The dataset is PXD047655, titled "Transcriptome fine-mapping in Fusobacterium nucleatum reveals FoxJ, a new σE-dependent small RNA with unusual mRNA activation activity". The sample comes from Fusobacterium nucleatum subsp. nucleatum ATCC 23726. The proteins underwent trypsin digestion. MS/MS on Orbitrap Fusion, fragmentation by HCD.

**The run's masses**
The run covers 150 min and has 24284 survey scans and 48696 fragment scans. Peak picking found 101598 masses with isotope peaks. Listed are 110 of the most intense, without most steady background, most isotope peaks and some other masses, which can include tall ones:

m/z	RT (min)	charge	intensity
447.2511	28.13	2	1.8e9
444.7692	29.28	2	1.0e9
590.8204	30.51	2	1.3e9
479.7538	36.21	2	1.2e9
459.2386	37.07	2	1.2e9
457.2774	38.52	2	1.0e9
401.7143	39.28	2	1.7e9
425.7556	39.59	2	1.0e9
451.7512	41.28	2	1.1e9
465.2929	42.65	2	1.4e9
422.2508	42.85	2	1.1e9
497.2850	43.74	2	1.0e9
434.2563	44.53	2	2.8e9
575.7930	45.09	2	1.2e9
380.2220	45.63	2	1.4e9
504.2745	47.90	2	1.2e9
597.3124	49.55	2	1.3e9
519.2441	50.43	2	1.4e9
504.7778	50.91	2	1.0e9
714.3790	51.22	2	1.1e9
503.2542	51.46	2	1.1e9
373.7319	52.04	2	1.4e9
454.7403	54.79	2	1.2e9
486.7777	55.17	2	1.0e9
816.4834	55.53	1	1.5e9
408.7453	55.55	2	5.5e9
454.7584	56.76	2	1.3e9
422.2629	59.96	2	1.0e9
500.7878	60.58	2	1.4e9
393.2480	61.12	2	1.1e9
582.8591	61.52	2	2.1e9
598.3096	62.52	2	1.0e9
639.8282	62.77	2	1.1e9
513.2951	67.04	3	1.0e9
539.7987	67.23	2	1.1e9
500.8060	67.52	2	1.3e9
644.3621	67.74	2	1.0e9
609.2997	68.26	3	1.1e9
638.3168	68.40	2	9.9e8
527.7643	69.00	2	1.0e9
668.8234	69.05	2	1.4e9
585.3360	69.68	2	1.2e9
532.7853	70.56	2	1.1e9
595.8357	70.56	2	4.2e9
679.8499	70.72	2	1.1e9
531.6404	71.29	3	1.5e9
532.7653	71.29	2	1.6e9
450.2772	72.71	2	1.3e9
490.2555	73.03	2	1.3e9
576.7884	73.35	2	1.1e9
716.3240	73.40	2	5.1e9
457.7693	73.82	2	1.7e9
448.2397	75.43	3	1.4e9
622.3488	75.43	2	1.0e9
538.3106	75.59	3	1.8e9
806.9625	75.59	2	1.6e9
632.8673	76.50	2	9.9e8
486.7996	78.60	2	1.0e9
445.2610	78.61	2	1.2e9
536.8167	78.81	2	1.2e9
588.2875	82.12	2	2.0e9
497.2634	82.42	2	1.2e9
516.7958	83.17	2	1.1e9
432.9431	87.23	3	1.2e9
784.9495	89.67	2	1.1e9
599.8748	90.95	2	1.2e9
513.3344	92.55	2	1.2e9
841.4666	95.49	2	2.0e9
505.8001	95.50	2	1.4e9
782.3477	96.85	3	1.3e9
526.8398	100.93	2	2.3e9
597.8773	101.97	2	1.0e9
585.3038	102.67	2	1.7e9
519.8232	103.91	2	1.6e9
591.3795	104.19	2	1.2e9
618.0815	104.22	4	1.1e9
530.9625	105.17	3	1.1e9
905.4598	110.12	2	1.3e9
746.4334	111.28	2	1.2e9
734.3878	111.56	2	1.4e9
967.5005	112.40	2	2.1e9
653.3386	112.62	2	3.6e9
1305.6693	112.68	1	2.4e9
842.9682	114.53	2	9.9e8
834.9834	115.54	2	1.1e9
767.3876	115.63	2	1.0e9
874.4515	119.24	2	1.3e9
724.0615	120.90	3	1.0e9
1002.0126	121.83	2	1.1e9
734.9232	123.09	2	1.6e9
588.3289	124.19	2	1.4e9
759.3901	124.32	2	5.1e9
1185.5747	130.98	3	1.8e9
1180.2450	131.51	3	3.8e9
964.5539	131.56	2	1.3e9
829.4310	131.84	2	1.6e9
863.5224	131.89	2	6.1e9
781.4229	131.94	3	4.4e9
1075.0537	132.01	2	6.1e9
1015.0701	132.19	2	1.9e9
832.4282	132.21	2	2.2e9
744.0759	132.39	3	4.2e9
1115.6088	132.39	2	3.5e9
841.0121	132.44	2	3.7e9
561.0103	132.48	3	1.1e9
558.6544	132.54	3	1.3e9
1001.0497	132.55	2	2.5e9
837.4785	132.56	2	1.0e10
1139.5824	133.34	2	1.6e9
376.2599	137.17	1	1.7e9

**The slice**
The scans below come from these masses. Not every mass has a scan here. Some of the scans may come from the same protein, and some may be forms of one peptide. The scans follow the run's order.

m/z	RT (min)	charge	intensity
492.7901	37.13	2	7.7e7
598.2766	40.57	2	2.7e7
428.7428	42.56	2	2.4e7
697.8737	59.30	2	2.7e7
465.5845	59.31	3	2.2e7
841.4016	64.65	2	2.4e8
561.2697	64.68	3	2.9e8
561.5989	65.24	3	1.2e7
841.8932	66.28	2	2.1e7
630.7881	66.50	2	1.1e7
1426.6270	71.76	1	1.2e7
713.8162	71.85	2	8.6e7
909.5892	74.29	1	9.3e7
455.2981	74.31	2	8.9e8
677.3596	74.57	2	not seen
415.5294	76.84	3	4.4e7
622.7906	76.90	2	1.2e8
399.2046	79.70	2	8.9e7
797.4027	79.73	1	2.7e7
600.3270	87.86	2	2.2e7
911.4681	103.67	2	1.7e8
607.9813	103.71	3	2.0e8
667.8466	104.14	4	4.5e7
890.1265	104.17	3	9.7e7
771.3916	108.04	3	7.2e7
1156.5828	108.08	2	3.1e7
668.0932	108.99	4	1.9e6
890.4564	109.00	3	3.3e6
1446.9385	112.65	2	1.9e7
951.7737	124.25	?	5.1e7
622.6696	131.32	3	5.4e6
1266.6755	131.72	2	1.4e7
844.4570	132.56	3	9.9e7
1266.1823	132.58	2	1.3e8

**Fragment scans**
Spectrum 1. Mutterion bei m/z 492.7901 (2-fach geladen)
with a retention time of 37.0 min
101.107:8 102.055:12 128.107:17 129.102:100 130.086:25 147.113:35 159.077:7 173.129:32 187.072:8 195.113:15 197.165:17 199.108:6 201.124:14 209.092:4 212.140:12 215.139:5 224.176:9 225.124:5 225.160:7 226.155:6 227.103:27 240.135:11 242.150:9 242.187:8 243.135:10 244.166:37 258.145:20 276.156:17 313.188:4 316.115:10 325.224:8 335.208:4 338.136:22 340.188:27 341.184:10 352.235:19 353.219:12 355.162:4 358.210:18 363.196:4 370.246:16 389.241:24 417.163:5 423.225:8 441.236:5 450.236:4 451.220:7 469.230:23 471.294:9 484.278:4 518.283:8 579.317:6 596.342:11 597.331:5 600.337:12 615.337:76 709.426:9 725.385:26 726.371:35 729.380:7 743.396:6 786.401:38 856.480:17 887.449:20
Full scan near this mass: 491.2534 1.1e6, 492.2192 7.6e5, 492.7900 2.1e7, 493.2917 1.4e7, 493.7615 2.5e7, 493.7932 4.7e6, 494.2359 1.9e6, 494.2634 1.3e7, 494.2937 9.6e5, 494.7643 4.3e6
Assignments: 147.113 [y1 +K], 276.156 [y2 +E], 389.241 [y3 +L], 518.283 [y4 +E], 615.337 [y5 +P], 743.396 [y6 +Q], 856.480 [y7 +L], 242.187 [b2 +KL], 370.246 [b3 +Q], 596.342 [b5 +PE], 709.426 [b6 +L], 129.102 [y1-H2O], 130.086 [y1-NH3], 258.145 [y2-H2O], 597.331 [y5-H2O], 725.385 [y6-H2O], 726.371 [y6-NH3], 363.196 [y6-H2O++], 224.176 [b2-H2O], 225.160 [b2-NH3], 352.235 [b3-H2O], 353.219 [b3-NH3], 579.317 [b5-NH3], 101.107 [a1], 484.278 [p-NH3++], 199.108 [PE-CO internal], 209.092 [PE-H2O internal], 215.139 [EL-CO internal], 225.124 [EL-H2O internal], 227.103 [PE internal], 242.150 [LQ internal], 243.135 [EL internal], 340.188 [PEL internal], 355.162 [QPE internal], 469.230 [PELE internal], 102.055 [E immonium]
Top candidate: KLQPELEK [0.99]
Protein: Membrane protein insertase YidC (yidC, Q8RHA4)
Likely interfering peptide: VTGEELNPK, charge 2, m/z 493.76; its peaks: 201.124 [b2], 244.166 [y2], 358.210 [y3], 471.294 [y4], 600.337 [y5], 729.380 [y6], 786.401 [y7], 887.449 [y8]

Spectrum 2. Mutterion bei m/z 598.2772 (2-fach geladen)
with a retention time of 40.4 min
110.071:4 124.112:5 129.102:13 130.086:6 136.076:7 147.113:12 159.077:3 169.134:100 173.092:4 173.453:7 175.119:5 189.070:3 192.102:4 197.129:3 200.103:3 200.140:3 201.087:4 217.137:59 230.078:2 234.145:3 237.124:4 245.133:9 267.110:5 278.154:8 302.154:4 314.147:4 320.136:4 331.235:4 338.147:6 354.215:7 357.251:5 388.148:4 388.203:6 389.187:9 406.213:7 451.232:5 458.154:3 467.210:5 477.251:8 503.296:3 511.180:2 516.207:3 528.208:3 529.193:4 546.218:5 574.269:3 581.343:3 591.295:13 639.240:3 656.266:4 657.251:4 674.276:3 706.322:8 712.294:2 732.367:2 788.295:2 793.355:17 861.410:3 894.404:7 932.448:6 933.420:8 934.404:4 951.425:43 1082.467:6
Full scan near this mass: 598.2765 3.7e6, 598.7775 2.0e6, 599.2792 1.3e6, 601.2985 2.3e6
Assignments: 147.113 [y1 +K], 278.154 [y2 +M], 406.213 [y3 +Q], 477.251 [y4 +A], 591.295 [y5 +N], 706.322 [y6 +D], 793.355 [y7 +S], 894.404 [y8 +T], 951.425 [y9 +G], 1082.467 [y10 +M], 245.133 [b2 +LM], 302.154 [b3 +G], 129.102 [y1-H2O], 130.086 [y1-NH3], 388.203 [y3-H2O], 389.187 [y3-NH3], 574.269 [y5-NH3], 933.420 [y9-H2O], 934.404 [y9-NH3], 467.210 [y9-H2O++], 217.137 [a2], 159.077 [GT internal], 189.070 [MG internal], 200.103 [AQ internal], 230.078 [DN internal], 314.147 [NAQ internal], 388.148 [SDNA internal]
Top candidate: LMGTSDNAQMK [0.99]
Protein: Membrane protein insertase YidC (yidC, Q8RHA4)

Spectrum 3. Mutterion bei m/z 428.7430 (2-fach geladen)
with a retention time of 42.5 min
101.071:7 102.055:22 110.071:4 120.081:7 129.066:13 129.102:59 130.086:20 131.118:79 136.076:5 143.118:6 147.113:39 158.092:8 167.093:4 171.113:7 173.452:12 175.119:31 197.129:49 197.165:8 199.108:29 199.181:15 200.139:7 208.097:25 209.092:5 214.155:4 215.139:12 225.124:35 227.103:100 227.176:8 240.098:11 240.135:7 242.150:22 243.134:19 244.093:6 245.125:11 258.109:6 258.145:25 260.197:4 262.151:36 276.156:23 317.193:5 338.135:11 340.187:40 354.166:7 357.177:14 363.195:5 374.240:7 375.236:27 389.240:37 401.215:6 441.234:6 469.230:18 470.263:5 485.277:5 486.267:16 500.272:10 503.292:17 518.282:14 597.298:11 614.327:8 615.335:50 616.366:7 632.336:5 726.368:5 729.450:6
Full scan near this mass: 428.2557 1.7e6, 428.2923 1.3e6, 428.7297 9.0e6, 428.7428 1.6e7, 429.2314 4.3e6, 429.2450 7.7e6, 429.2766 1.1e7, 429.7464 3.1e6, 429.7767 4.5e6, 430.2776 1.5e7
Relative to scan 1, the neutral mass is about 128.09 Da lighter. The peaks in common include scan 1's y1, y2, y3, y4 and y5. Moved by the same mass: scan 1's b3 to 242.150 (b2 here).
Assignments: 147.113 [y1 +K], 276.156 [y2 +E], 389.240 [y3 +L], 518.282 [y4 +E], 615.335 [y5 +P], 242.150 [b2 +LQ], 129.102 [y1-H2O], 130.086 [y1-NH3], 258.145 [y2-H2O], 500.272 [y4-H2O], 726.368 [y6-NH3], 363.195 [y6-H2O++], 225.124 [b2-NH3], 214.155 [a2], 340.187 [PEL internal], 469.230 [PELE internal], 101.071 [Q immonium], 102.055 [E immonium]
Top candidate: LQPELEK [0.99]
Protein: Membrane protein insertase YidC (yidC, Q8RHA4)

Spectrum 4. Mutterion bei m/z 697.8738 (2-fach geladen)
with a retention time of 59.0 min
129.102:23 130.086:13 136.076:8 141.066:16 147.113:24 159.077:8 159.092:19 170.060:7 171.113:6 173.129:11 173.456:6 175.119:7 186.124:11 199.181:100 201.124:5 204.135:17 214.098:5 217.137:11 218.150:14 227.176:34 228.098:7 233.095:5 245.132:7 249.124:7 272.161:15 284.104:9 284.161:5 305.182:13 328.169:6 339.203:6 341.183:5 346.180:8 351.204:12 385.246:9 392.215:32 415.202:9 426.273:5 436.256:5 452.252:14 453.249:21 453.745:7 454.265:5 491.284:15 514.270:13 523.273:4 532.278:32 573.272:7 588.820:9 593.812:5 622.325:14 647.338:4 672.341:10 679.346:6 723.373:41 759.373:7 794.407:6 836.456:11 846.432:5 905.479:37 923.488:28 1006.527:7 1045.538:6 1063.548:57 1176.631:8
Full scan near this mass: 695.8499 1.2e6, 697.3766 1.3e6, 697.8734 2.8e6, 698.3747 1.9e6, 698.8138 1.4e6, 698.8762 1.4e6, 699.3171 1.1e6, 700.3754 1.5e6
Assignments: 147.113 [y1 +K], 218.150 [y2 +A], 305.182 [y3 +S], 392.215 [y4 +S], 491.284 [y5 +V], 622.325 [y6 +M], 723.373 [y7 +T], 836.456 [y8 +I], 923.488 [y9 +S], 227.176 [b2 +LL], 129.102 [y1-H2O], 130.086 [y1-NH3], 201.124 [y2-NH3], 905.479 [y9-H2O], 199.181 [a2], 141.066 [SA-H2O internal], 159.077 [SA internal], 171.113 [LG internal], 233.095 [TM internal], 328.169 [ITM-H2O internal], 346.180 [ITM internal]
Top candidate: LLGM[Carbamidomethyl]SITMVSSAK [0.45] or [Carbamidomethyl]-LLGMSITMVSSAK [0.25]
Too few site-determining ions to place the modification firmly.
Protein: Large ribosomal subunit protein uL5 (rplE, Q8RIG8), if the peptide is right

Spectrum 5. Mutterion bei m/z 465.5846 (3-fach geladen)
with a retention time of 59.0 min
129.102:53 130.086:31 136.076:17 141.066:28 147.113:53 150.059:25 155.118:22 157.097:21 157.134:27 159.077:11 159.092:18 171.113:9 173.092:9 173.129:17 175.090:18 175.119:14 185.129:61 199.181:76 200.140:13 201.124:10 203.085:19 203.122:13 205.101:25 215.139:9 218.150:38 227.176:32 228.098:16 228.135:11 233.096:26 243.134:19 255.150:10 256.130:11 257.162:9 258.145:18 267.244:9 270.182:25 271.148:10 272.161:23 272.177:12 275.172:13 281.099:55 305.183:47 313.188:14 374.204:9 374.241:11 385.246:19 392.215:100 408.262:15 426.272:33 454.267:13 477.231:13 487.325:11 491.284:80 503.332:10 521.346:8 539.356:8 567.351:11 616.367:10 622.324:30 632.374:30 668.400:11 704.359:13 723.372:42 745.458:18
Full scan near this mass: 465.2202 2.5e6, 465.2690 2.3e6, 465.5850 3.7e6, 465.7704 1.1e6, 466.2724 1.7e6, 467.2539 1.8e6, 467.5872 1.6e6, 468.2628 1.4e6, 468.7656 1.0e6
Assignments: 147.113 [y1 +K], 218.150 [y2 +A], 305.183 [y3 +S], 392.215 [y4 +S], 491.284 [y5 +V], 622.324 [y6 +M], 723.372 [y7 +T], 171.113 [b1 +[Carbamidomethyl]-L], 129.102 [y1-H2O], 130.086 [y1-NH3], 200.140 [y2-H2O], 201.124 [y2-NH3], 374.204 [y4-H2O]
Top candidate: [Carbamidomethyl]-LLGMSITMVSSAK [0.60] or LLGM[Carbamidomethyl]SITMVSSAK [0.10]
Too few site-determining ions to place the modification firmly.
Protein: Large ribosomal subunit protein uL5 (rplE, Q8RIG8), if the peptide is right

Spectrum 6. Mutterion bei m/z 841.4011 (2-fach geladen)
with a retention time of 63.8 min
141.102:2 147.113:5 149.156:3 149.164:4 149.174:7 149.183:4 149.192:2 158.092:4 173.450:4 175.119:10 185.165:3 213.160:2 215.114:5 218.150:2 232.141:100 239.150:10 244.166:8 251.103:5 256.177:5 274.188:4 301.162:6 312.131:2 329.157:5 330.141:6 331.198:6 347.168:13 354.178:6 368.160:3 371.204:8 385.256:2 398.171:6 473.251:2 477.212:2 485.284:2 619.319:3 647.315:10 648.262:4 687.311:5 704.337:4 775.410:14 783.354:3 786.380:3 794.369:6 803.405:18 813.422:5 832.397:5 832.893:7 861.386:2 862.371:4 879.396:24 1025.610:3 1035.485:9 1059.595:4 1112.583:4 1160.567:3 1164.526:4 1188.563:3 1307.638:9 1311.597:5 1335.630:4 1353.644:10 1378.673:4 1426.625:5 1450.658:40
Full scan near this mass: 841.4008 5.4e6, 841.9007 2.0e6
Assignments: 175.119 [y1 +R], 232.141 [y2 +G], 347.168 [y3 +D], 879.396 [y8], 1035.485 [y10 +GV], 1164.526 [y11 +E], 1311.597 [y12 +F], 1426.625 [y13 +D], 256.177 [b2 +VR], 371.204 [b3 +D], 647.315 [b5 +FE], 704.337 [b6 +G], 803.405 [b7 +V], 1188.563 [b11], 1335.630 [b12 +F], 1450.658 [b13 +D], 158.092 [y1-NH3], 215.114 [y2-NH3], 329.157 [y3-H2O], 330.141 [y3-NH3], 477.212 [y4-NH3], 861.386 [y8-H2O], 862.371 [y8-NH3], 783.354 [y14-NH3++], 239.150 [b2-NH3], 354.178 [b3-NH3], 687.311 [b6-NH3], 786.380 [b7-NH3], 619.319 [a5], 775.410 [a7], 1160.567 [a11], 1307.638 [a12], 832.397 [p-H2O++], 832.893 [p-NH3++], 648.262 [PSNSFD internal]
Top candidate: VRDFEGVPSNSFDGR [0.99]
Protein: Large ribosomal subunit protein uL5 (rplE, Q8RIG8)

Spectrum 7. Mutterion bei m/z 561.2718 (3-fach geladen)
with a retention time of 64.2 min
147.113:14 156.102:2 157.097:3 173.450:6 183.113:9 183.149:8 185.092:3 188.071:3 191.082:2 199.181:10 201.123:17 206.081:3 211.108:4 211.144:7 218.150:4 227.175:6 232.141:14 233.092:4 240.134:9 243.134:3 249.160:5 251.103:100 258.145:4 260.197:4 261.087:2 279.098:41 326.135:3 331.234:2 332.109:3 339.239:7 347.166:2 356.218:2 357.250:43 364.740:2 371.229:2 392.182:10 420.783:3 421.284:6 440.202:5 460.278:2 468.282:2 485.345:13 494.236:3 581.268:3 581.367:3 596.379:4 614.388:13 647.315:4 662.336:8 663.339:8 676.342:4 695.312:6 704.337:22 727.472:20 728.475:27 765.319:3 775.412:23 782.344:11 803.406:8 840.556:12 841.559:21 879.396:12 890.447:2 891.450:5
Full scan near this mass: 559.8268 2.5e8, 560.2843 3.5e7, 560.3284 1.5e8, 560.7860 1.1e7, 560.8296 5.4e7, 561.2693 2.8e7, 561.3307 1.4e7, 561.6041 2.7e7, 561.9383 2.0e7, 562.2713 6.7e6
Same neutral mass as scan 6, at another charge and at about the same time. Recurring here: scan 6's b5, b6, b7, y2, y3 and y8.
Assignments: 232.141 [y2 +GR], 347.166 [y3 +D], 494.236 [y4 +F], 581.268 [y5 +S], 695.312 [y6 +N], 782.344 [y7 +S], 879.396 [y8 +P], 440.202 [y8++], 647.315 [b5], 704.337 [b6 +G], 803.406 [b7 +V], 765.319 [y7-NH3], 676.342 [a6], 775.412 [a7]
Top candidate: VRDFEGVPSNSFDGR [0.99]
Protein: Large ribosomal subunit protein uL5 (rplE, Q8RIG8)
Likely interfering peptide: DYLLEKPIK, charge 2, m/z 559.83; its peaks: 147.113 [y1], 260.197 [y2], 279.098 [b2], 357.250 [y3], 392.182 [b3], 485.345 [y4], 614.388 [y5], 727.472 [y6], 840.556 [y7]

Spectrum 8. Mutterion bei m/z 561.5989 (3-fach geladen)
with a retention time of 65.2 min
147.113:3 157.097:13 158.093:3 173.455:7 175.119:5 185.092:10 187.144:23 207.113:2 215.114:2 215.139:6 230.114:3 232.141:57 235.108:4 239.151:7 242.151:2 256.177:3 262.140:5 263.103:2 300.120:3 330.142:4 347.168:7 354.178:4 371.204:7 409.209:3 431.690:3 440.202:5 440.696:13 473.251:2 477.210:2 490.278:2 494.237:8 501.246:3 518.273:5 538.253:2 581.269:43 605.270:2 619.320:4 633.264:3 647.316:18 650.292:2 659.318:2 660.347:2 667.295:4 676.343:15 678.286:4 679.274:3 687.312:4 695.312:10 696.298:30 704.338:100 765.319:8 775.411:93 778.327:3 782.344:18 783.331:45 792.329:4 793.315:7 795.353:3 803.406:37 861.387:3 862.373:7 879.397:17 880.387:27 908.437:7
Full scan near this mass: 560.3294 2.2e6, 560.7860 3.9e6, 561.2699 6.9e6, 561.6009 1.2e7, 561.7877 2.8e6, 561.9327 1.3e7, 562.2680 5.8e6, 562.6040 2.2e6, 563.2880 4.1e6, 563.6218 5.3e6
Assignments: 175.119 [y1 +R], 232.141 [y2 +G], 347.168 [y3 +D], 494.237 [y4 +F], 581.269 [y5 +S], 695.312 [y6 +N], 782.344 [y7 +S], 879.397 [y8 +P], 440.202 [y8++], 256.177 [b2 +VR], 371.204 [b3 +D], 518.273 [b4 +F], 647.316 [b5 +E], 704.338 [b6 +G], 803.406 [b7 +V], 158.093 [y1-NH3], 215.114 [y2-NH3], 330.142 [y3-NH3], 477.210 [y4-NH3], 678.286 [y6-NH3], 765.319 [y7-NH3], 861.387 [y8-H2O], 862.373 [y8-NH3], 431.690 [y8-NH3++], 239.151 [b2-NH3], 354.178 [b3-NH3], 501.246 [b4-NH3], 687.312 [b6-NH3], 659.318 [b12-H2O++], 490.278 [a4], 619.320 [a5], 676.343 [a6], 775.411 [a7], 157.097 [GV internal], 185.092 [PS internal], 207.113 [SF-CO internal], 235.108 [SF internal], 263.103 [DF internal]
Top candidate: VRDFEGVPSNSFDGR at M+1 [0.45] or VRDFEGVPSN[Deamidated]SFDGR [0.45]
The 1 Da shift has two readings: isotope or deamidation.
Protein: Large ribosomal subunit protein uL5 (rplE, Q8RIG8)

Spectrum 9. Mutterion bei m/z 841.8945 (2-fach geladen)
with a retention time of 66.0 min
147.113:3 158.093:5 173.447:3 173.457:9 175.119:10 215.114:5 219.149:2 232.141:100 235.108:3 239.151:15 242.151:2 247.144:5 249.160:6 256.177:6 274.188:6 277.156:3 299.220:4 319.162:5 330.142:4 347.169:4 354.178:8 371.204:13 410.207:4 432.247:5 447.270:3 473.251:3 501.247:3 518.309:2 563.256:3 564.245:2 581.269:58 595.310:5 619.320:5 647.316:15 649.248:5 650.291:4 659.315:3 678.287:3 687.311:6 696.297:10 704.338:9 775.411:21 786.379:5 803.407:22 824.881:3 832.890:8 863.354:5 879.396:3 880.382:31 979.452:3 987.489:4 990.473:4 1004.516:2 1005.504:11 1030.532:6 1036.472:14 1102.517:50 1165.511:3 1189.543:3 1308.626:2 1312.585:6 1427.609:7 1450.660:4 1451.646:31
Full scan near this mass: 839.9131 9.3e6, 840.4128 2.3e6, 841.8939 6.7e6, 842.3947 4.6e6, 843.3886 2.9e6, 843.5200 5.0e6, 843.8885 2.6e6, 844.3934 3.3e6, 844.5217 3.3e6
Compared with scan 7, this peptide measures about 0.98 Da heavier. The peaks in common include that scan's b5, b6, b7, y2, y3 and y5. Shifted by that mass: that scan's y6 to 696.297, y8 to 880.382.
Assignments: 175.119 [y1 +R], 232.141 [y2 +G], 347.169 [y3 +D], 581.269 [y5 +SF], 696.297 [y6 +N[Deamidated]], 880.382 [y8 +PS], 979.452 [y9 +V], 1036.472 [y10 +G], 1165.511 [y11 +E], 1312.585 [y12 +F], 1427.609 [y13 +D], 256.177 [b2 +VR], 371.204 [b3 +D], 647.316 [b5 +FE], 704.338 [b6 +G], 803.407 [b7 +V], 987.489 [b9 +PS], 1102.517 [b10 +N[Deamidated]], 1189.543 [b11 +S], 1451.646 [b13 +FD], 158.093 [y1-NH3], 215.114 [y2-NH3], 330.142 [y3-NH3], 563.256 [y5-H2O], 564.245 [y5-NH3], 678.287 [y6-H2O], 863.354 [y8-NH3], 239.151 [b2-NH3], 354.178 [b3-NH3], 501.247 [b4-NH3], 687.311 [b6-NH3], 786.379 [b7-NH3], 619.320 [a5], 775.411 [a7], 832.890 [p-H2O++], 235.108 [SF internal], 649.248 [PSN[Deamidated]SFD internal]
Top candidate: VRDFEGVPSN[Deamidated]SFDGR [0.99]
Protein: Large ribosomal subunit protein uL5 (rplE, Q8RIG8)

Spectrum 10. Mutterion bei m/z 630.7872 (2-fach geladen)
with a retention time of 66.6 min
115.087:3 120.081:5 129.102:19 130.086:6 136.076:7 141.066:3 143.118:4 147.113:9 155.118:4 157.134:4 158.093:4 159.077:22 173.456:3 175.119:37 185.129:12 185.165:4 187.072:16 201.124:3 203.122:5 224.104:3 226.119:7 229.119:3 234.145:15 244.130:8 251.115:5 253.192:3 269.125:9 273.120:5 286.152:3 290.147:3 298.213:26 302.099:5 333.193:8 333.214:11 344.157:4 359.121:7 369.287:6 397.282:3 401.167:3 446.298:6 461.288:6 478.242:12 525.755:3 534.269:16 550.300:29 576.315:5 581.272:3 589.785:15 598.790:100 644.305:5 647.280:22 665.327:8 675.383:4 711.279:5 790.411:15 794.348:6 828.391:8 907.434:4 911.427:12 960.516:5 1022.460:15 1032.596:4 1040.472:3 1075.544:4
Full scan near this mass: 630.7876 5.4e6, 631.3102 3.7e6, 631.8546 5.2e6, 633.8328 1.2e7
Assignments: 175.119 [y1 +R], 290.147 [y2 +D], 550.300 [y4 +FL], 665.327 [y5 +D], 828.391 [y6 +Y], 286.152 [b2 +ER], 711.279 [b5 +M[Oxidation]YD], 158.093 [y1-NH3], 273.120 [y2-NH3], 911.427 [y7-CH4SO], 269.125 [b2-NH3], 647.280 [b5-CH4SO], 794.348 [b6-CH4SO], 907.434 [b7-CH4SO], 1022.460 [b8-CH4SO], 598.790 [p-CH4SO++], 120.081 [F immonium], 136.076 [Y immonium]
Top candidate: ERM[Oxidation]YDFLDR [0.99]
Protein: Large ribosomal subunit protein uL5 (rplE, Q8RIG8)

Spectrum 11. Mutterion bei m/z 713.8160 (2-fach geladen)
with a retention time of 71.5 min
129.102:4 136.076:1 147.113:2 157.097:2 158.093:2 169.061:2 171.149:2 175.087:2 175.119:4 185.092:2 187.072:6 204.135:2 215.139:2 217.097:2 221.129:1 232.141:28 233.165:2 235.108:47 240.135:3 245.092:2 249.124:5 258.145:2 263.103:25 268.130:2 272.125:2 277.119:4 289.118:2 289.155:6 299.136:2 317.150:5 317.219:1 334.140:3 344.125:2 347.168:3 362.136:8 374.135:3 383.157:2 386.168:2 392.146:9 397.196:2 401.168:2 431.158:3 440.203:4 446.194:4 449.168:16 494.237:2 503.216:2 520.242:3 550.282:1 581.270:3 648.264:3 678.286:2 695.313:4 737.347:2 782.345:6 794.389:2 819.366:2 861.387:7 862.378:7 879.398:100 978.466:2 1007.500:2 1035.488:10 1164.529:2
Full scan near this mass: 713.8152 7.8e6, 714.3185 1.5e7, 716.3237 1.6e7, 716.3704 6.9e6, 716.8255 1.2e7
Compared with scan 6, this peptide measures about 255.17 Da lighter. The peaks in common include scan 6's y1, y2, y3, y8, y10 and y11. Moved by the same mass: that scan's b5 to 392.146 (b3 here), b6 to 449.168 (b4 here).
Assignments: 175.119 [y1 +R], 232.141 [y2 +G], 347.168 [y3 +D], 494.237 [y4 +F], 581.270 [y5 +S], 695.313 [y6 +N], 782.345 [y7 +S], 879.398 [y8 +P], 440.203 [y8++], 978.466 [y9 +V], 1035.488 [y10 +G], 1164.529 [y11 +E], 263.103 [b2 +DF], 392.146 [b3 +E], 449.168 [b4 +G], 158.093 [y1-NH3], 678.286 [y6-NH3], 861.387 [y8-H2O], 862.378 [y8-NH3], 245.092 [b2-H2O], 374.135 [b3-H2O], 431.158 [b4-H2O], 235.108 [a2], 129.102 [GV-CO internal], 157.097 [GV internal], 169.061 [EG-H2O internal], 185.092 [PS internal], 187.072 [EG internal], 249.124 [FE-CO internal], 277.119 [FE internal], 299.136 [PSN internal], 334.140 [FEG internal], 386.168 [PSNS internal], 648.264 [PSNSFD internal]
Top candidate: DFEGVPSNSFDGR [0.99]
Protein: Large ribosomal subunit protein uL5 (rplE, Q8RIG8)

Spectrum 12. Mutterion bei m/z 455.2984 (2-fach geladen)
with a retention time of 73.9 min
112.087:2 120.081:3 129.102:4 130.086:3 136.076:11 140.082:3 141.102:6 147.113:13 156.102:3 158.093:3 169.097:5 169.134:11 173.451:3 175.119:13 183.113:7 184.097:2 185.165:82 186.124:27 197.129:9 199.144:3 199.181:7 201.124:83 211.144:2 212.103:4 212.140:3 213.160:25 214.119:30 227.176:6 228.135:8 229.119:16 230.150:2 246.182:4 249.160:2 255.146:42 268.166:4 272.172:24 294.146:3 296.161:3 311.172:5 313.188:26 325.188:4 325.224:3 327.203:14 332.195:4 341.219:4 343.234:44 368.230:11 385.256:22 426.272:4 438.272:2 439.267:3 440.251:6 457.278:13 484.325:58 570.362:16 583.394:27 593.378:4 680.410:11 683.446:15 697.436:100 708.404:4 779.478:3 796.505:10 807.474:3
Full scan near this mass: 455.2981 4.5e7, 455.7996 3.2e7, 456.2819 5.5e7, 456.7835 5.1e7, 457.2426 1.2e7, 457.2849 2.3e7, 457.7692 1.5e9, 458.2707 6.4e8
Assignments: 175.119 [y1 +R], 272.172 [y2 +P], 385.256 [y3 +L], 484.325 [y4 +V], 583.394 [y5 +V], 697.436 [y6 +N], 796.505 [y7 +V], 213.160 [b2 +LV], 327.203 [b3 +N], 426.272 [b4 +V], 158.093 [y1-NH3], 255.146 [y2-NH3], 368.230 [y3-NH3], 680.410 [y6-NH3], 779.478 [y7-NH3], 185.165 [a2], 186.124 [VN-CO internal], 199.144 [VV internal], 211.144 [LP internal], 214.119 [VN internal], 313.188 [VNV internal], 112.087 [R-NH3 immonium]
Top candidate: LVNVVLPR [0.99]
Protein: Large ribosomal subunit protein uL5 (rplE, Q8RIG8)

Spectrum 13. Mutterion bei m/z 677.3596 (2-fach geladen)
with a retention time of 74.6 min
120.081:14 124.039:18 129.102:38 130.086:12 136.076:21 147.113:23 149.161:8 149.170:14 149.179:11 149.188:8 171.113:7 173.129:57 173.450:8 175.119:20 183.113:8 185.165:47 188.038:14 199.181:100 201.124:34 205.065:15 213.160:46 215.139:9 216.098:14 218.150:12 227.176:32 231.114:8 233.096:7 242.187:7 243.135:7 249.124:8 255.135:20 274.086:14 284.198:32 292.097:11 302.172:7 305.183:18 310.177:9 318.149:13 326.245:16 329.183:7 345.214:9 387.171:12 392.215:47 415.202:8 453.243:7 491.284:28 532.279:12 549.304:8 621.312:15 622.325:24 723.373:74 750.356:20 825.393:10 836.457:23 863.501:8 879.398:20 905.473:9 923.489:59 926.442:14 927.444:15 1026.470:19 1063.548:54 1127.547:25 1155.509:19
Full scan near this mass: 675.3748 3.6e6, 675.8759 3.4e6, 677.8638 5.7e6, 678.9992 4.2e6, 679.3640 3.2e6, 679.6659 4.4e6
Assignments: 147.113 [y1 +K], 218.150 [y2 +A], 305.183 [y3 +S], 392.215 [y4 +S], 491.284 [y5 +V], 622.325 [y6 +M], 723.373 [y7 +T], 836.457 [y8 +I], 923.489 [y9 +S], 1127.547 [y11 +GM[Oxidation]], 227.176 [b2 +LL], 284.198 [b3 +G], 129.102 [y1-H2O], 130.086 [y1-NH3], 201.124 [y2-NH3], 905.473 [y9-H2O], 453.243 [y9-H2O++], 1063.548 [y11-CH4SO], 199.181 [a2], 171.113 [LG internal], 205.065 [GM[Oxidation] internal], 215.139 [IT internal], 233.096 [TM internal], 274.086 [GM[Oxidation]S-H2O internal], 292.097 [GM[Oxidation]S internal], 302.172 [SIT internal], 318.149 [LGM[Oxidation] internal]
Top candidate: LLGM[Oxidation]SITMVSSAK [0.99]
Protein: Large ribosomal subunit protein uL5 (rplE, Q8RIG8)

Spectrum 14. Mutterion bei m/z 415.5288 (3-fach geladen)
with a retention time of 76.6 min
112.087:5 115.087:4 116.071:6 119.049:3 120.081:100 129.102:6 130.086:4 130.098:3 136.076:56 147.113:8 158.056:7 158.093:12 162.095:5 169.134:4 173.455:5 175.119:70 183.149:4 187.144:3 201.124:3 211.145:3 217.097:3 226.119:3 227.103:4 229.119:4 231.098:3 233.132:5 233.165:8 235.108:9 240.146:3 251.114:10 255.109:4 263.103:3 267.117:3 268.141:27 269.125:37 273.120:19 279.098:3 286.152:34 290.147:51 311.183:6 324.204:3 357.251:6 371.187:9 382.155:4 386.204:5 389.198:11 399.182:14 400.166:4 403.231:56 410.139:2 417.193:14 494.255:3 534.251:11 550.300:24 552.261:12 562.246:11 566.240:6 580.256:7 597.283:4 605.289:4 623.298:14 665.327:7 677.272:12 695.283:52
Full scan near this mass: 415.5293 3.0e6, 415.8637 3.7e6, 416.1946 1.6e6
Relative to scan 10, the neutral mass is about 16.00 Da lighter. Recurring here: scan 10's b2, y1, y2, y4 and y5. Shifted by that mass: that scan's b5 to 695.283.
Assignments: 175.119 [y1 +R], 290.147 [y2 +D], 403.231 [y3 +L], 550.300 [y4 +F], 665.327 [y5 +D], 286.152 [b2 +ER], 417.193 [b3 +M], 580.256 [b4 +Y], 695.283 [b5 +D], 158.093 [y1-NH3], 273.120 [y2-NH3], 386.204 [y3-NH3], 268.141 [b2-H2O], 269.125 [b2-NH3], 399.182 [b3-H2O], 400.166 [b3-NH3], 562.246 [b4-H2O], 677.272 [b5-H2O], 389.198 [a3], 552.261 [a4], 201.124 [LD-CO internal], 229.119 [LD internal], 235.108 [DF-CO internal], 263.103 [DF internal], 279.098 [YD internal], 410.139 [MYD internal], 566.240 [RMYD internal], 112.087 [R-NH3 immonium], 120.081 [F immonium], 136.076 [Y immonium]
Top candidate: ERMYDFLDR [0.99]
Protein: Large ribosomal subunit protein uL5 (rplE, Q8RIG8)

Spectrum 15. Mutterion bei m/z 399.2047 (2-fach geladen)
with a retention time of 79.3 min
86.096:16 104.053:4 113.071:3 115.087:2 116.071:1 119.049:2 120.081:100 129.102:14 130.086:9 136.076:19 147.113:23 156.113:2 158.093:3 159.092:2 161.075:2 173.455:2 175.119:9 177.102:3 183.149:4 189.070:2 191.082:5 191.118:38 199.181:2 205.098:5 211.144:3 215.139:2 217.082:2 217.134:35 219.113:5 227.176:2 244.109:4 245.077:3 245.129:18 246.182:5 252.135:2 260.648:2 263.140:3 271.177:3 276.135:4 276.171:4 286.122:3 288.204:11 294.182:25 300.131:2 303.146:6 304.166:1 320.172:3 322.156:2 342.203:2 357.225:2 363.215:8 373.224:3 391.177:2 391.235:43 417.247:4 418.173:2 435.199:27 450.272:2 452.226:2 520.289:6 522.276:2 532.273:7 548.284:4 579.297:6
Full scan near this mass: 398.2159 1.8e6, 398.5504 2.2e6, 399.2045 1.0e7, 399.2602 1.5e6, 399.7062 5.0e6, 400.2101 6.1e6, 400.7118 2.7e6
Assignments: 147.113 [y1 +K], 294.182 [y2 +F], 391.235 [y3 +P], 522.276 [y4 +M], 579.297 [y5 +G], 219.113 [b2 +AF], 276.135 [b3 +G], 129.102 [y1-H2O], 130.086 [y1-NH3], 276.171 [y2-H2O], 373.224 [y3-H2O], 191.118 [a2], 161.075 [GM-CO internal], 177.102 [FG-CO internal], 189.070 [GM internal], 205.098 [FG internal], 217.134 [PF-CO internal], 245.129 [PF internal], 286.122 [GMP internal], 104.053 [M immonium], 120.081 [F immonium]
Top candidate: AFGMPFK [0.99]
Protein: Large ribosomal subunit protein uL5 (rplE, Q8RIG8)

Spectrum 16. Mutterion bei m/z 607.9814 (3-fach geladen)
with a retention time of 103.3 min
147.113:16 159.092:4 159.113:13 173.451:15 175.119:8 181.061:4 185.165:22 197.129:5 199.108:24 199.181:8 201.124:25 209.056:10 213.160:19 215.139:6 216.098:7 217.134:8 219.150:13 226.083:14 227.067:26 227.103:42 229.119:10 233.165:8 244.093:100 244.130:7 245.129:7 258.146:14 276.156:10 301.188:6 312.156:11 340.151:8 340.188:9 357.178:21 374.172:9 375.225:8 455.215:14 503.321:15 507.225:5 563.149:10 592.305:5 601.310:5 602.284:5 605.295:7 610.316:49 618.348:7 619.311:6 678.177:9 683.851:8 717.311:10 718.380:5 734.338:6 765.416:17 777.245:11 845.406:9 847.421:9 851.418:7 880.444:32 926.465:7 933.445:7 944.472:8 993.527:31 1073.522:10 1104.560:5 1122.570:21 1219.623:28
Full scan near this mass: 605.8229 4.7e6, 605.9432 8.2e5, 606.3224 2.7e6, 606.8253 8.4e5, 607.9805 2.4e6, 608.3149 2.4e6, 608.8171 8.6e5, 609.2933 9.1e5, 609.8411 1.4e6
Assignments: 147.113 [y1 +K], 276.156 [y2 +E], 375.225 [y3 +V], 503.321 [y4 +K], 618.348 [y5 +D], 765.416 [y6 +F], 880.444 [y7 +D], 993.527 [y8 +I], 1122.570 [y9 +E], 1219.623 [y10 +P], 610.316 [y10++], 683.851 [y11++ +F], 244.093 [b2 +DQ], 357.178 [b3 +L], 258.146 [y2-H2O], 1104.560 [y9-H2O], 226.083 [b2-H2O], 227.067 [b2-NH3], 340.151 [b3-NH3], 216.098 [a2], 185.165 [LV-CO internal], 199.108 [PE-CO internal], 201.124 [ID-CO internal], 213.160 [LV internal], 217.134 [FP-CO internal], 227.103 [PE internal], 229.119 [ID internal], 244.130 [DK internal], 245.129 [FP internal], 340.188 [PEI internal], 374.172 [FPE internal], 455.215 [PEID internal], 602.284 [PEIDF internal], 717.311 [PEIDFD internal]
Top candidate: DQLVFPEIDFDKVEK [0.99]
Protein: Large ribosomal subunit protein uL5 (rplE, Q8RIG8)

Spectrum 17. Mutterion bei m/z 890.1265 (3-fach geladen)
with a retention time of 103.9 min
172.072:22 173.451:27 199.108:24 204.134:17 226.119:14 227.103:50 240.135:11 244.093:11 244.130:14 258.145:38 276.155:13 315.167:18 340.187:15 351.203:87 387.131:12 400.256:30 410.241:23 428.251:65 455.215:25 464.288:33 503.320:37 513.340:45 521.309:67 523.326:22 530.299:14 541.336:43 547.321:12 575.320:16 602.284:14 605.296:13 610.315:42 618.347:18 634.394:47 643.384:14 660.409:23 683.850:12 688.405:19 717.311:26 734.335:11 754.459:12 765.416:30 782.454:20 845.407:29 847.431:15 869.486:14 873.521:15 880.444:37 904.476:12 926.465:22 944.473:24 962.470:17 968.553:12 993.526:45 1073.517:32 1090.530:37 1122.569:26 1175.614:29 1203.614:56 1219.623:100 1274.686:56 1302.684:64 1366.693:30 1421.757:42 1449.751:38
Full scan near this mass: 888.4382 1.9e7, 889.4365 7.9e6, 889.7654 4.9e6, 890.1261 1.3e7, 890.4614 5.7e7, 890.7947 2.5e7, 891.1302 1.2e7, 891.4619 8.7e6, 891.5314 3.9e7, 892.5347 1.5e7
Compared with scan 16, this peptide measures about 846.44 Da heavier. The peaks in common include that scan's y5, y6, y7, y8, y9, y10, y10++ and y11++. Shifted by that mass: scan 16's b2 to 1090.530 (b10 here), b3 to 1203.614 (b11 here).
Assignments: 276.155 [y2 +EK], 503.320 [y4 +KV], 618.347 [y5 +D], 765.416 [y6 +F], 880.444 [y7 +D], 993.526 [y8 +I], 1122.569 [y9 +E], 1219.623 [y10 +P], 610.315 [y10++], 1366.693 [y11 +F], 683.850 [y11++], 172.072 [b2 +GN], 962.470 [b9], 1090.530 [b10 +Q], 1203.614 [b11 +L], 1302.684 [b12 +V], 1449.751 [b13 +F], 258.145 [y2-H2O], 1175.614 [a11], 1274.686 [a12], 1421.757 [a13], 226.119 [SVG-H2O internal], 244.130 [SVG internal], 340.187 [PEI internal], 455.215 [PEID internal], 602.284 [PEIDF internal], 717.311 [PEIDFD internal]
Top candidate: GNYSVGLRDQLVFPEIDFDKVEK [0.99]
Protein: Large ribosomal subunit protein uL5 (rplE, Q8RIG8)

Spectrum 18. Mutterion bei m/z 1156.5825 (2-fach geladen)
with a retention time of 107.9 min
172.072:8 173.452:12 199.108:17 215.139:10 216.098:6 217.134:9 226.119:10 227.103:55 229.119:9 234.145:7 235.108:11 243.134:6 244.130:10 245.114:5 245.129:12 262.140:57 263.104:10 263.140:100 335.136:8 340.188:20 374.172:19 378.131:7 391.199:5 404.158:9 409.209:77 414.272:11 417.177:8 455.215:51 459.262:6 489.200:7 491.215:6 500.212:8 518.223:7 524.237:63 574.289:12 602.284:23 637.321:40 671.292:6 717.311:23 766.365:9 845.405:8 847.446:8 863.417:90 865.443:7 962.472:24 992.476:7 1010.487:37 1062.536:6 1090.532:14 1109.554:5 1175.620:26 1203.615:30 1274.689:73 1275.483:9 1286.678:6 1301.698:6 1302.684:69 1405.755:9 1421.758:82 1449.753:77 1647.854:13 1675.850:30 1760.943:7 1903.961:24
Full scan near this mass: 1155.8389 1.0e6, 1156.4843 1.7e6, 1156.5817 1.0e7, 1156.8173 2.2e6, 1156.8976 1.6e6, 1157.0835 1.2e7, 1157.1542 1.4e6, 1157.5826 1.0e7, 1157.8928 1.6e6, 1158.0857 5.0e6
Against scan 17, this peptide measures about 356.21 Da lighter. The peaks in common include scan 17's b2, b9, b10, b11, b12 and b13. Shifted by that mass: scan 17's y5 to 262.140 (y2 here), y6 to 409.209 (y3 here), y7 to 524.237 (y4 here), y8 to 637.321 (y5 here), y9 to 766.365 (y6 here).
Assignments: 262.140 [y2 +DK], 409.209 [y3 +F], 524.237 [y4 +D], 637.321 [y5 +I], 766.365 [y6 +E], 863.417 [y7 +P], 1010.487 [y8 +F], 1109.554 [y9 +V], 172.072 [b2 +GN], 335.136 [b3 +Y], 847.446 [b8], 962.472 [b9 +D], 1090.532 [b10 +Q], 1203.615 [b11 +L], 1302.684 [b12 +V], 1449.753 [b13 +F], 1675.850 [b15 +PE], 1903.961 [b17 +ID], 244.130 [y2-H2O], 245.114 [y2-NH3], 391.199 [y3-H2O], 845.405 [y7-H2O], 992.476 [y8-H2O], 1062.536 [y18-NH3++], 404.158 [b4-H2O], 1175.620 [a11], 1274.689 [a12], 1421.758 [a13], 1647.854 [a15], 199.108 [PE-CO internal], 215.139 [EI-CO internal], 217.134 [FP-CO internal], 227.103 [PE internal], 229.119 [ID internal], 235.108 [DF-CO internal], 243.134 [EI internal], 245.129 [FP internal], 263.104 [DF internal], 340.188 [PEI internal], 374.172 [FPE internal], 378.131 [DFD internal], 455.215 [PEID internal], 491.215 [IDFD internal], 602.284 [PEIDF internal], 717.311 [PEIDFD internal]
Top candidate: GNYSVGLRDQLVFPEIDFDK [0.99]
Protein: Large ribosomal subunit protein uL5 (rplE, Q8RIG8)

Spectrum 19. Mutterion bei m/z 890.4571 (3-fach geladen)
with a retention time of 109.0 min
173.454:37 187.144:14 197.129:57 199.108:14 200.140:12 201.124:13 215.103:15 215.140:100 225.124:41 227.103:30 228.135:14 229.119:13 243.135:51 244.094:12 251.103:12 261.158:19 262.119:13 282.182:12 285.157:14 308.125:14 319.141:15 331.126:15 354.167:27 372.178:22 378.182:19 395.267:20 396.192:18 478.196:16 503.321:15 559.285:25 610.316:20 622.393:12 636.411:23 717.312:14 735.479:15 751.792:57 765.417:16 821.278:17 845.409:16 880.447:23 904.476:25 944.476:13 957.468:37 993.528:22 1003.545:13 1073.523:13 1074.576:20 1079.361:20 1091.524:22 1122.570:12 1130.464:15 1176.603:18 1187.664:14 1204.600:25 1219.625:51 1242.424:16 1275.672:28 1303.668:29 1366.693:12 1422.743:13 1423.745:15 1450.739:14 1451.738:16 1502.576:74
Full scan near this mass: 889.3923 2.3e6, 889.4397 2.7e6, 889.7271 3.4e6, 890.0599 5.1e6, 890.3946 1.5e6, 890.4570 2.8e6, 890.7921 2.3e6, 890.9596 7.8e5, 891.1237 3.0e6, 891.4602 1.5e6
Compared with scan 17, the neutral mass is about 0.99 Da heavier. The peaks in common include scan 17's y4, y6, y7, y8, y9, y10, y10++ and y11. Shifted by that mass: that scan's b10 to 1091.524, b11 to 1204.600, b12 to 1303.668, b13 to 1450.739.
Assignments: 503.321 [y4], 765.417 [y6 +FD], 880.447 [y7 +D], 993.528 [y8 +I], 1122.570 [y9 +E], 1219.625 [y10 +P], 610.316 [y10++], 1366.693 [y11 +F], 1074.576 [y18++], 1091.524 [b10], 1204.600 [b11 +L], 1303.668 [b12 +V], 1450.739 [b13 +F], 308.125 [a3], 1176.603 [a11], 1275.672 [a12], 1422.743 [a13], 717.312 [PEIDFD internal], 1423.745 [a13 isotope], 1451.738 [b13 isotope]
Top candidate: GN[Deamidated]YSVGLRDQLVFPEIDFDKVEK [0.90]
Protein: Large ribosomal subunit protein uL5 (rplE, Q8RIG8)

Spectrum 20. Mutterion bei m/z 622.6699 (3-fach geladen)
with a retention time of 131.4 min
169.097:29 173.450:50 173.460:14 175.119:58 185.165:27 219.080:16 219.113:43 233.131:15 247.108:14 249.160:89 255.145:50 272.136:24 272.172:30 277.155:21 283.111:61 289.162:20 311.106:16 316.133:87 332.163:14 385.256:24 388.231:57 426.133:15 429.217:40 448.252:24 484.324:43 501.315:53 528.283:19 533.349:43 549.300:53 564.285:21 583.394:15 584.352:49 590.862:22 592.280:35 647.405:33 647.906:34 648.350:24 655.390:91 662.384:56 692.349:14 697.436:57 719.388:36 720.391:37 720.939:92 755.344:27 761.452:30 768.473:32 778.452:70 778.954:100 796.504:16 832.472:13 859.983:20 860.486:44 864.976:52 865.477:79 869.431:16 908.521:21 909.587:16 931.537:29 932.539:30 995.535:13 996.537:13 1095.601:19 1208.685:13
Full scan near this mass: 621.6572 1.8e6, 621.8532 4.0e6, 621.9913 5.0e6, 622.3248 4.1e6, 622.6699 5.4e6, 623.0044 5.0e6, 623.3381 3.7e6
Relative to scan 12, this peptide measures about 956.41 Da heavier. The peaks in common include that scan's y1, y2, y3, y4, y5, y6 and y7.
Assignments: 175.119 [y1 +R], 272.172 [y2 +P], 385.256 [y3 +L], 484.324 [y4 +V], 583.394 [y5 +V], 697.436 [y6 +N], 796.504 [y7 +V], 909.587 [y8 +L], 533.349 [y9++ +R], 590.862 [y10++ +D], 647.405 [y11++ +L], 720.939 [y12++ +F], 778.452 [y13++ +D], 859.983 [y14++ +Y], 311.106 [b2 +M[Oxidation]Y], 426.133 [b3 +D], 255.145 [y2-NH3], 247.108 [b2-CH4SO], 283.111 [a2], 647.906 [y11++ isotope], 778.954 [y13++ isotope]
Top candidate: M[Oxidation]YDFLDRLVNVVLPR [0.99]
Protein: Large ribosomal subunit protein uL5 (rplE, Q8RIG8)

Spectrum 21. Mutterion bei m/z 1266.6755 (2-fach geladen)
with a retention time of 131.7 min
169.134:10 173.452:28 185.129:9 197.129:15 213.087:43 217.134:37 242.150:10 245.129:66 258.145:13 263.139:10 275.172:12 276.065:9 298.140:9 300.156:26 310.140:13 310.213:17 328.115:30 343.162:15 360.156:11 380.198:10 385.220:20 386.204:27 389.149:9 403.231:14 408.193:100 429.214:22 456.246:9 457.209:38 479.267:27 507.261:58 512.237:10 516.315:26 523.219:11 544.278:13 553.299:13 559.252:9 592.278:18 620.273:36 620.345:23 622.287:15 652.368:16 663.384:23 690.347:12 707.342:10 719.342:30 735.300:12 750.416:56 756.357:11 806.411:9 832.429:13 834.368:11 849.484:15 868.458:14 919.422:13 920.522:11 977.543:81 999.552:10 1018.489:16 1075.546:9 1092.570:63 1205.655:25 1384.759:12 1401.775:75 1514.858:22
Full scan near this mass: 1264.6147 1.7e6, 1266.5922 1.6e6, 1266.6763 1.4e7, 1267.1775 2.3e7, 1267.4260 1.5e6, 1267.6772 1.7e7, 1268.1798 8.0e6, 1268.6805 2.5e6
Assignments: 275.172 [y2 +QK], 403.231 [y3 +Q], 516.315 [y4 +L], 663.384 [y5 +F], 750.416 [y6 +S], 849.484 [y7 +V], 920.522 [y8 +A], 977.543 [y9 +G], 1092.570 [y10 +N[Deamidated]], 1205.655 [y11 +L], 1401.775 [y13 +PV], 1514.858 [y14 +L], 185.129 [b2 +LA], 300.156 [b3 +D], 512.237 [b5 +PD], 756.357 [b7 +PF], 919.422 [b8 +Y], 1018.489 [b9 +V], 258.145 [y2-NH3], 385.220 [y3-H2O], 386.204 [y3-NH3], 1075.546 [y10-NH3], 1384.759 [y13-NH3], 310.140 [PDP internal], 310.213 [VLP internal], 328.115 [DPD internal], 343.162 [N[Deamidated]GAV internal], 360.156 [DPF internal], 408.193 [PFY internal], 457.209 [PDPF internal], 507.261 [PFYV internal], 523.219 [DPFY internal], 553.299 [PVLN[Deamidated]GA internal], 620.273 [PDPFY internal], 620.345 [PFYVL internal], 719.342 [PDPFYV internal]
Top candidate: LADPDPFYVLPVLN[Deamidated]GAVSFLQQK [0.99]
Protein: Membrane protein insertase YidC (yidC, Q8RHA4)

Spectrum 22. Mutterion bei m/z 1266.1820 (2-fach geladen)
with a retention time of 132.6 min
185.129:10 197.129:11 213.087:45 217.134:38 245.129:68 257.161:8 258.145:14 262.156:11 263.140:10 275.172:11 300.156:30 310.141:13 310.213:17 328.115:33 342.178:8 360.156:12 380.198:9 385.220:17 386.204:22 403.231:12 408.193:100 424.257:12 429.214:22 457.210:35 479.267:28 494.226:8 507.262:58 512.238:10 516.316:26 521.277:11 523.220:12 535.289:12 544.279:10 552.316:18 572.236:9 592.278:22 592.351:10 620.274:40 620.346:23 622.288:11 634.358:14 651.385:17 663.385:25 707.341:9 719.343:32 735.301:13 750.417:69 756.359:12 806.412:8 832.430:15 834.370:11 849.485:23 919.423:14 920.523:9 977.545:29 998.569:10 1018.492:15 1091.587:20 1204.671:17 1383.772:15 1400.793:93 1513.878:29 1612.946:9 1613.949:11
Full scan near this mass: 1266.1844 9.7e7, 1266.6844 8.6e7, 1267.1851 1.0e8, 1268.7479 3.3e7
Relative to scan 21, the neutral mass is about 0.99 Da lighter. Shared peaks include scan 21's y2, y3, y4, y5, y6, y7, y8 and y9. Shifted by that mass: that scan's y10 to 1091.587, y11 to 1204.671, y13 to 1400.793, y14 to 1513.878.
Assignments: 275.172 [y2 +QK], 403.231 [y3 +Q], 516.316 [y4 +L], 663.385 [y5 +F], 750.417 [y6 +S], 849.485 [y7 +V], 920.523 [y8 +A], 977.545 [y9 +G], 1091.587 [y10 +N], 1204.671 [y11 +L], 1400.793 [y13 +PV], 1513.878 [y14 +L], 1612.946 [y15 +V], 185.129 [b2 +LA], 300.156 [b3 +D], 512.238 [b5 +PD], 756.359 [b7 +PF], 919.423 [b8 +Y], 1018.492 [b9 +V], 257.161 [y2-H2O], 258.145 [y2-NH3], 385.220 [y3-H2O], 386.204 [y3-NH3], 1383.772 [y13-NH3], 494.226 [b5-H2O], 310.141 [PDP internal], 310.213 [VLP internal], 328.115 [DPD internal], 342.178 [NGAV internal], 360.156 [DPF internal], 408.193 [PFY internal], 424.257 [PVLN internal], 457.210 [PDPF internal], 507.262 [PFYV internal], 523.220 [DPFY internal], 552.316 [PVLNGA internal], 620.274 [PDPFY internal], 620.346 [PFYVL internal], 719.343 [PDPFYV internal], 1613.949 [y15 isotope]
Top candidate: LADPDPFYVLPVLNGAVSFLQQK [0.99]
Protein: Membrane protein insertase YidC (yidC, Q8RHA4)

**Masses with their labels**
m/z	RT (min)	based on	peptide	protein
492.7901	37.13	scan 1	KLQPELEK	yidC
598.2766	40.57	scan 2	LMGTSDNAQMK	yidC
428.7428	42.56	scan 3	LQPELEK	yidC
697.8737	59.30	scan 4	LLGM[Carbamidomethyl]SITMVSSAK (only a guess)	rplE, if the peptide is right
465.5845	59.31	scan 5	[Carbamidomethyl]-LLGMSITMVSSAK (uncertain)	rplE, if the peptide is right
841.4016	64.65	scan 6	VRDFEGVPSNSFDGR	rplE
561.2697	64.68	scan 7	VRDFEGVPSNSFDGR	rplE
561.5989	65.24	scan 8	VRDFEGVPSNSFDGR at M+1 (uncertain)	rplE
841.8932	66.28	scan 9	VRDFEGVPSN[Deamidated]SFDGR	rplE
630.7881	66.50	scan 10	ERM[Oxidation]YDFLDR	rplE
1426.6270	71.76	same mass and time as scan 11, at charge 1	DFEGVPSNSFDGR	rplE
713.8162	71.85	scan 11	DFEGVPSNSFDGR	rplE
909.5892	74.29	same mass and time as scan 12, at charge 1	LVNVVLPR	rplE
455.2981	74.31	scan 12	LVNVVLPR	rplE
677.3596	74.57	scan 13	LLGM[Oxidation]SITMVSSAK	rplE
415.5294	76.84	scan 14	ERMYDFLDR	rplE
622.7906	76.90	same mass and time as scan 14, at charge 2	ERMYDFLDR	rplE
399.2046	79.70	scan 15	AFGMPFK	rplE
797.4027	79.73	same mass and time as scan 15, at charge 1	AFGMPFK	rplE
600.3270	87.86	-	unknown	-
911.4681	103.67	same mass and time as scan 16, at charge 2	DQLVFPEIDFDKVEK	rplE
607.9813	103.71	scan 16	DQLVFPEIDFDKVEK	rplE
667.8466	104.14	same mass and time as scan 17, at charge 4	GNYSVGLRDQLVFPEIDFDKVEK	rplE
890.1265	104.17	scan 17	GNYSVGLRDQLVFPEIDFDKVEK	rplE
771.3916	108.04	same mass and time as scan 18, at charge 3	GNYSVGLRDQLVFPEIDFDK	rplE
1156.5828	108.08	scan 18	GNYSVGLRDQLVFPEIDFDK	rplE
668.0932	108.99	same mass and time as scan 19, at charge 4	GN[Deamidated]YSVGLRDQLVFPEIDFDKVEK	rplE
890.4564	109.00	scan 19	GN[Deamidated]YSVGLRDQLVFPEIDFDKVEK	rplE
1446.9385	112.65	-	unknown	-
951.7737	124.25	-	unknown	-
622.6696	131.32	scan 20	M[Oxidation]YDFLDRLVNVVLPR	rplE
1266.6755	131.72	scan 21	LADPDPFYVLPVLN[Deamidated]GAVSFLQQK	yidC
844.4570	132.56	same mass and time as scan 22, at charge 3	LADPDPFYVLPVLNGAVSFLQQK	yidC
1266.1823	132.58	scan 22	LADPDPFYVLPVLNGAVSFLQQK	yidC

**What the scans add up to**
- Scans 1, 2, 3, 21 and 22: 4 peptides of Membrane protein insertase YidC (yidC, Q8RHA4). These scans cover residues 57-64 and 128-161 of its 205 residues.
- Scans 6, 7, 8, 9, 10, 11, 12, 13, 14, 15, 16, 17, 18, 19 and 20: 10 peptides of Large ribosomal subunit protein uL5 (rplE, Q8RIG8). These scans cover residues 98-165 and 176-182 of its 183 residues. Scans 4 and 5 may belong here too.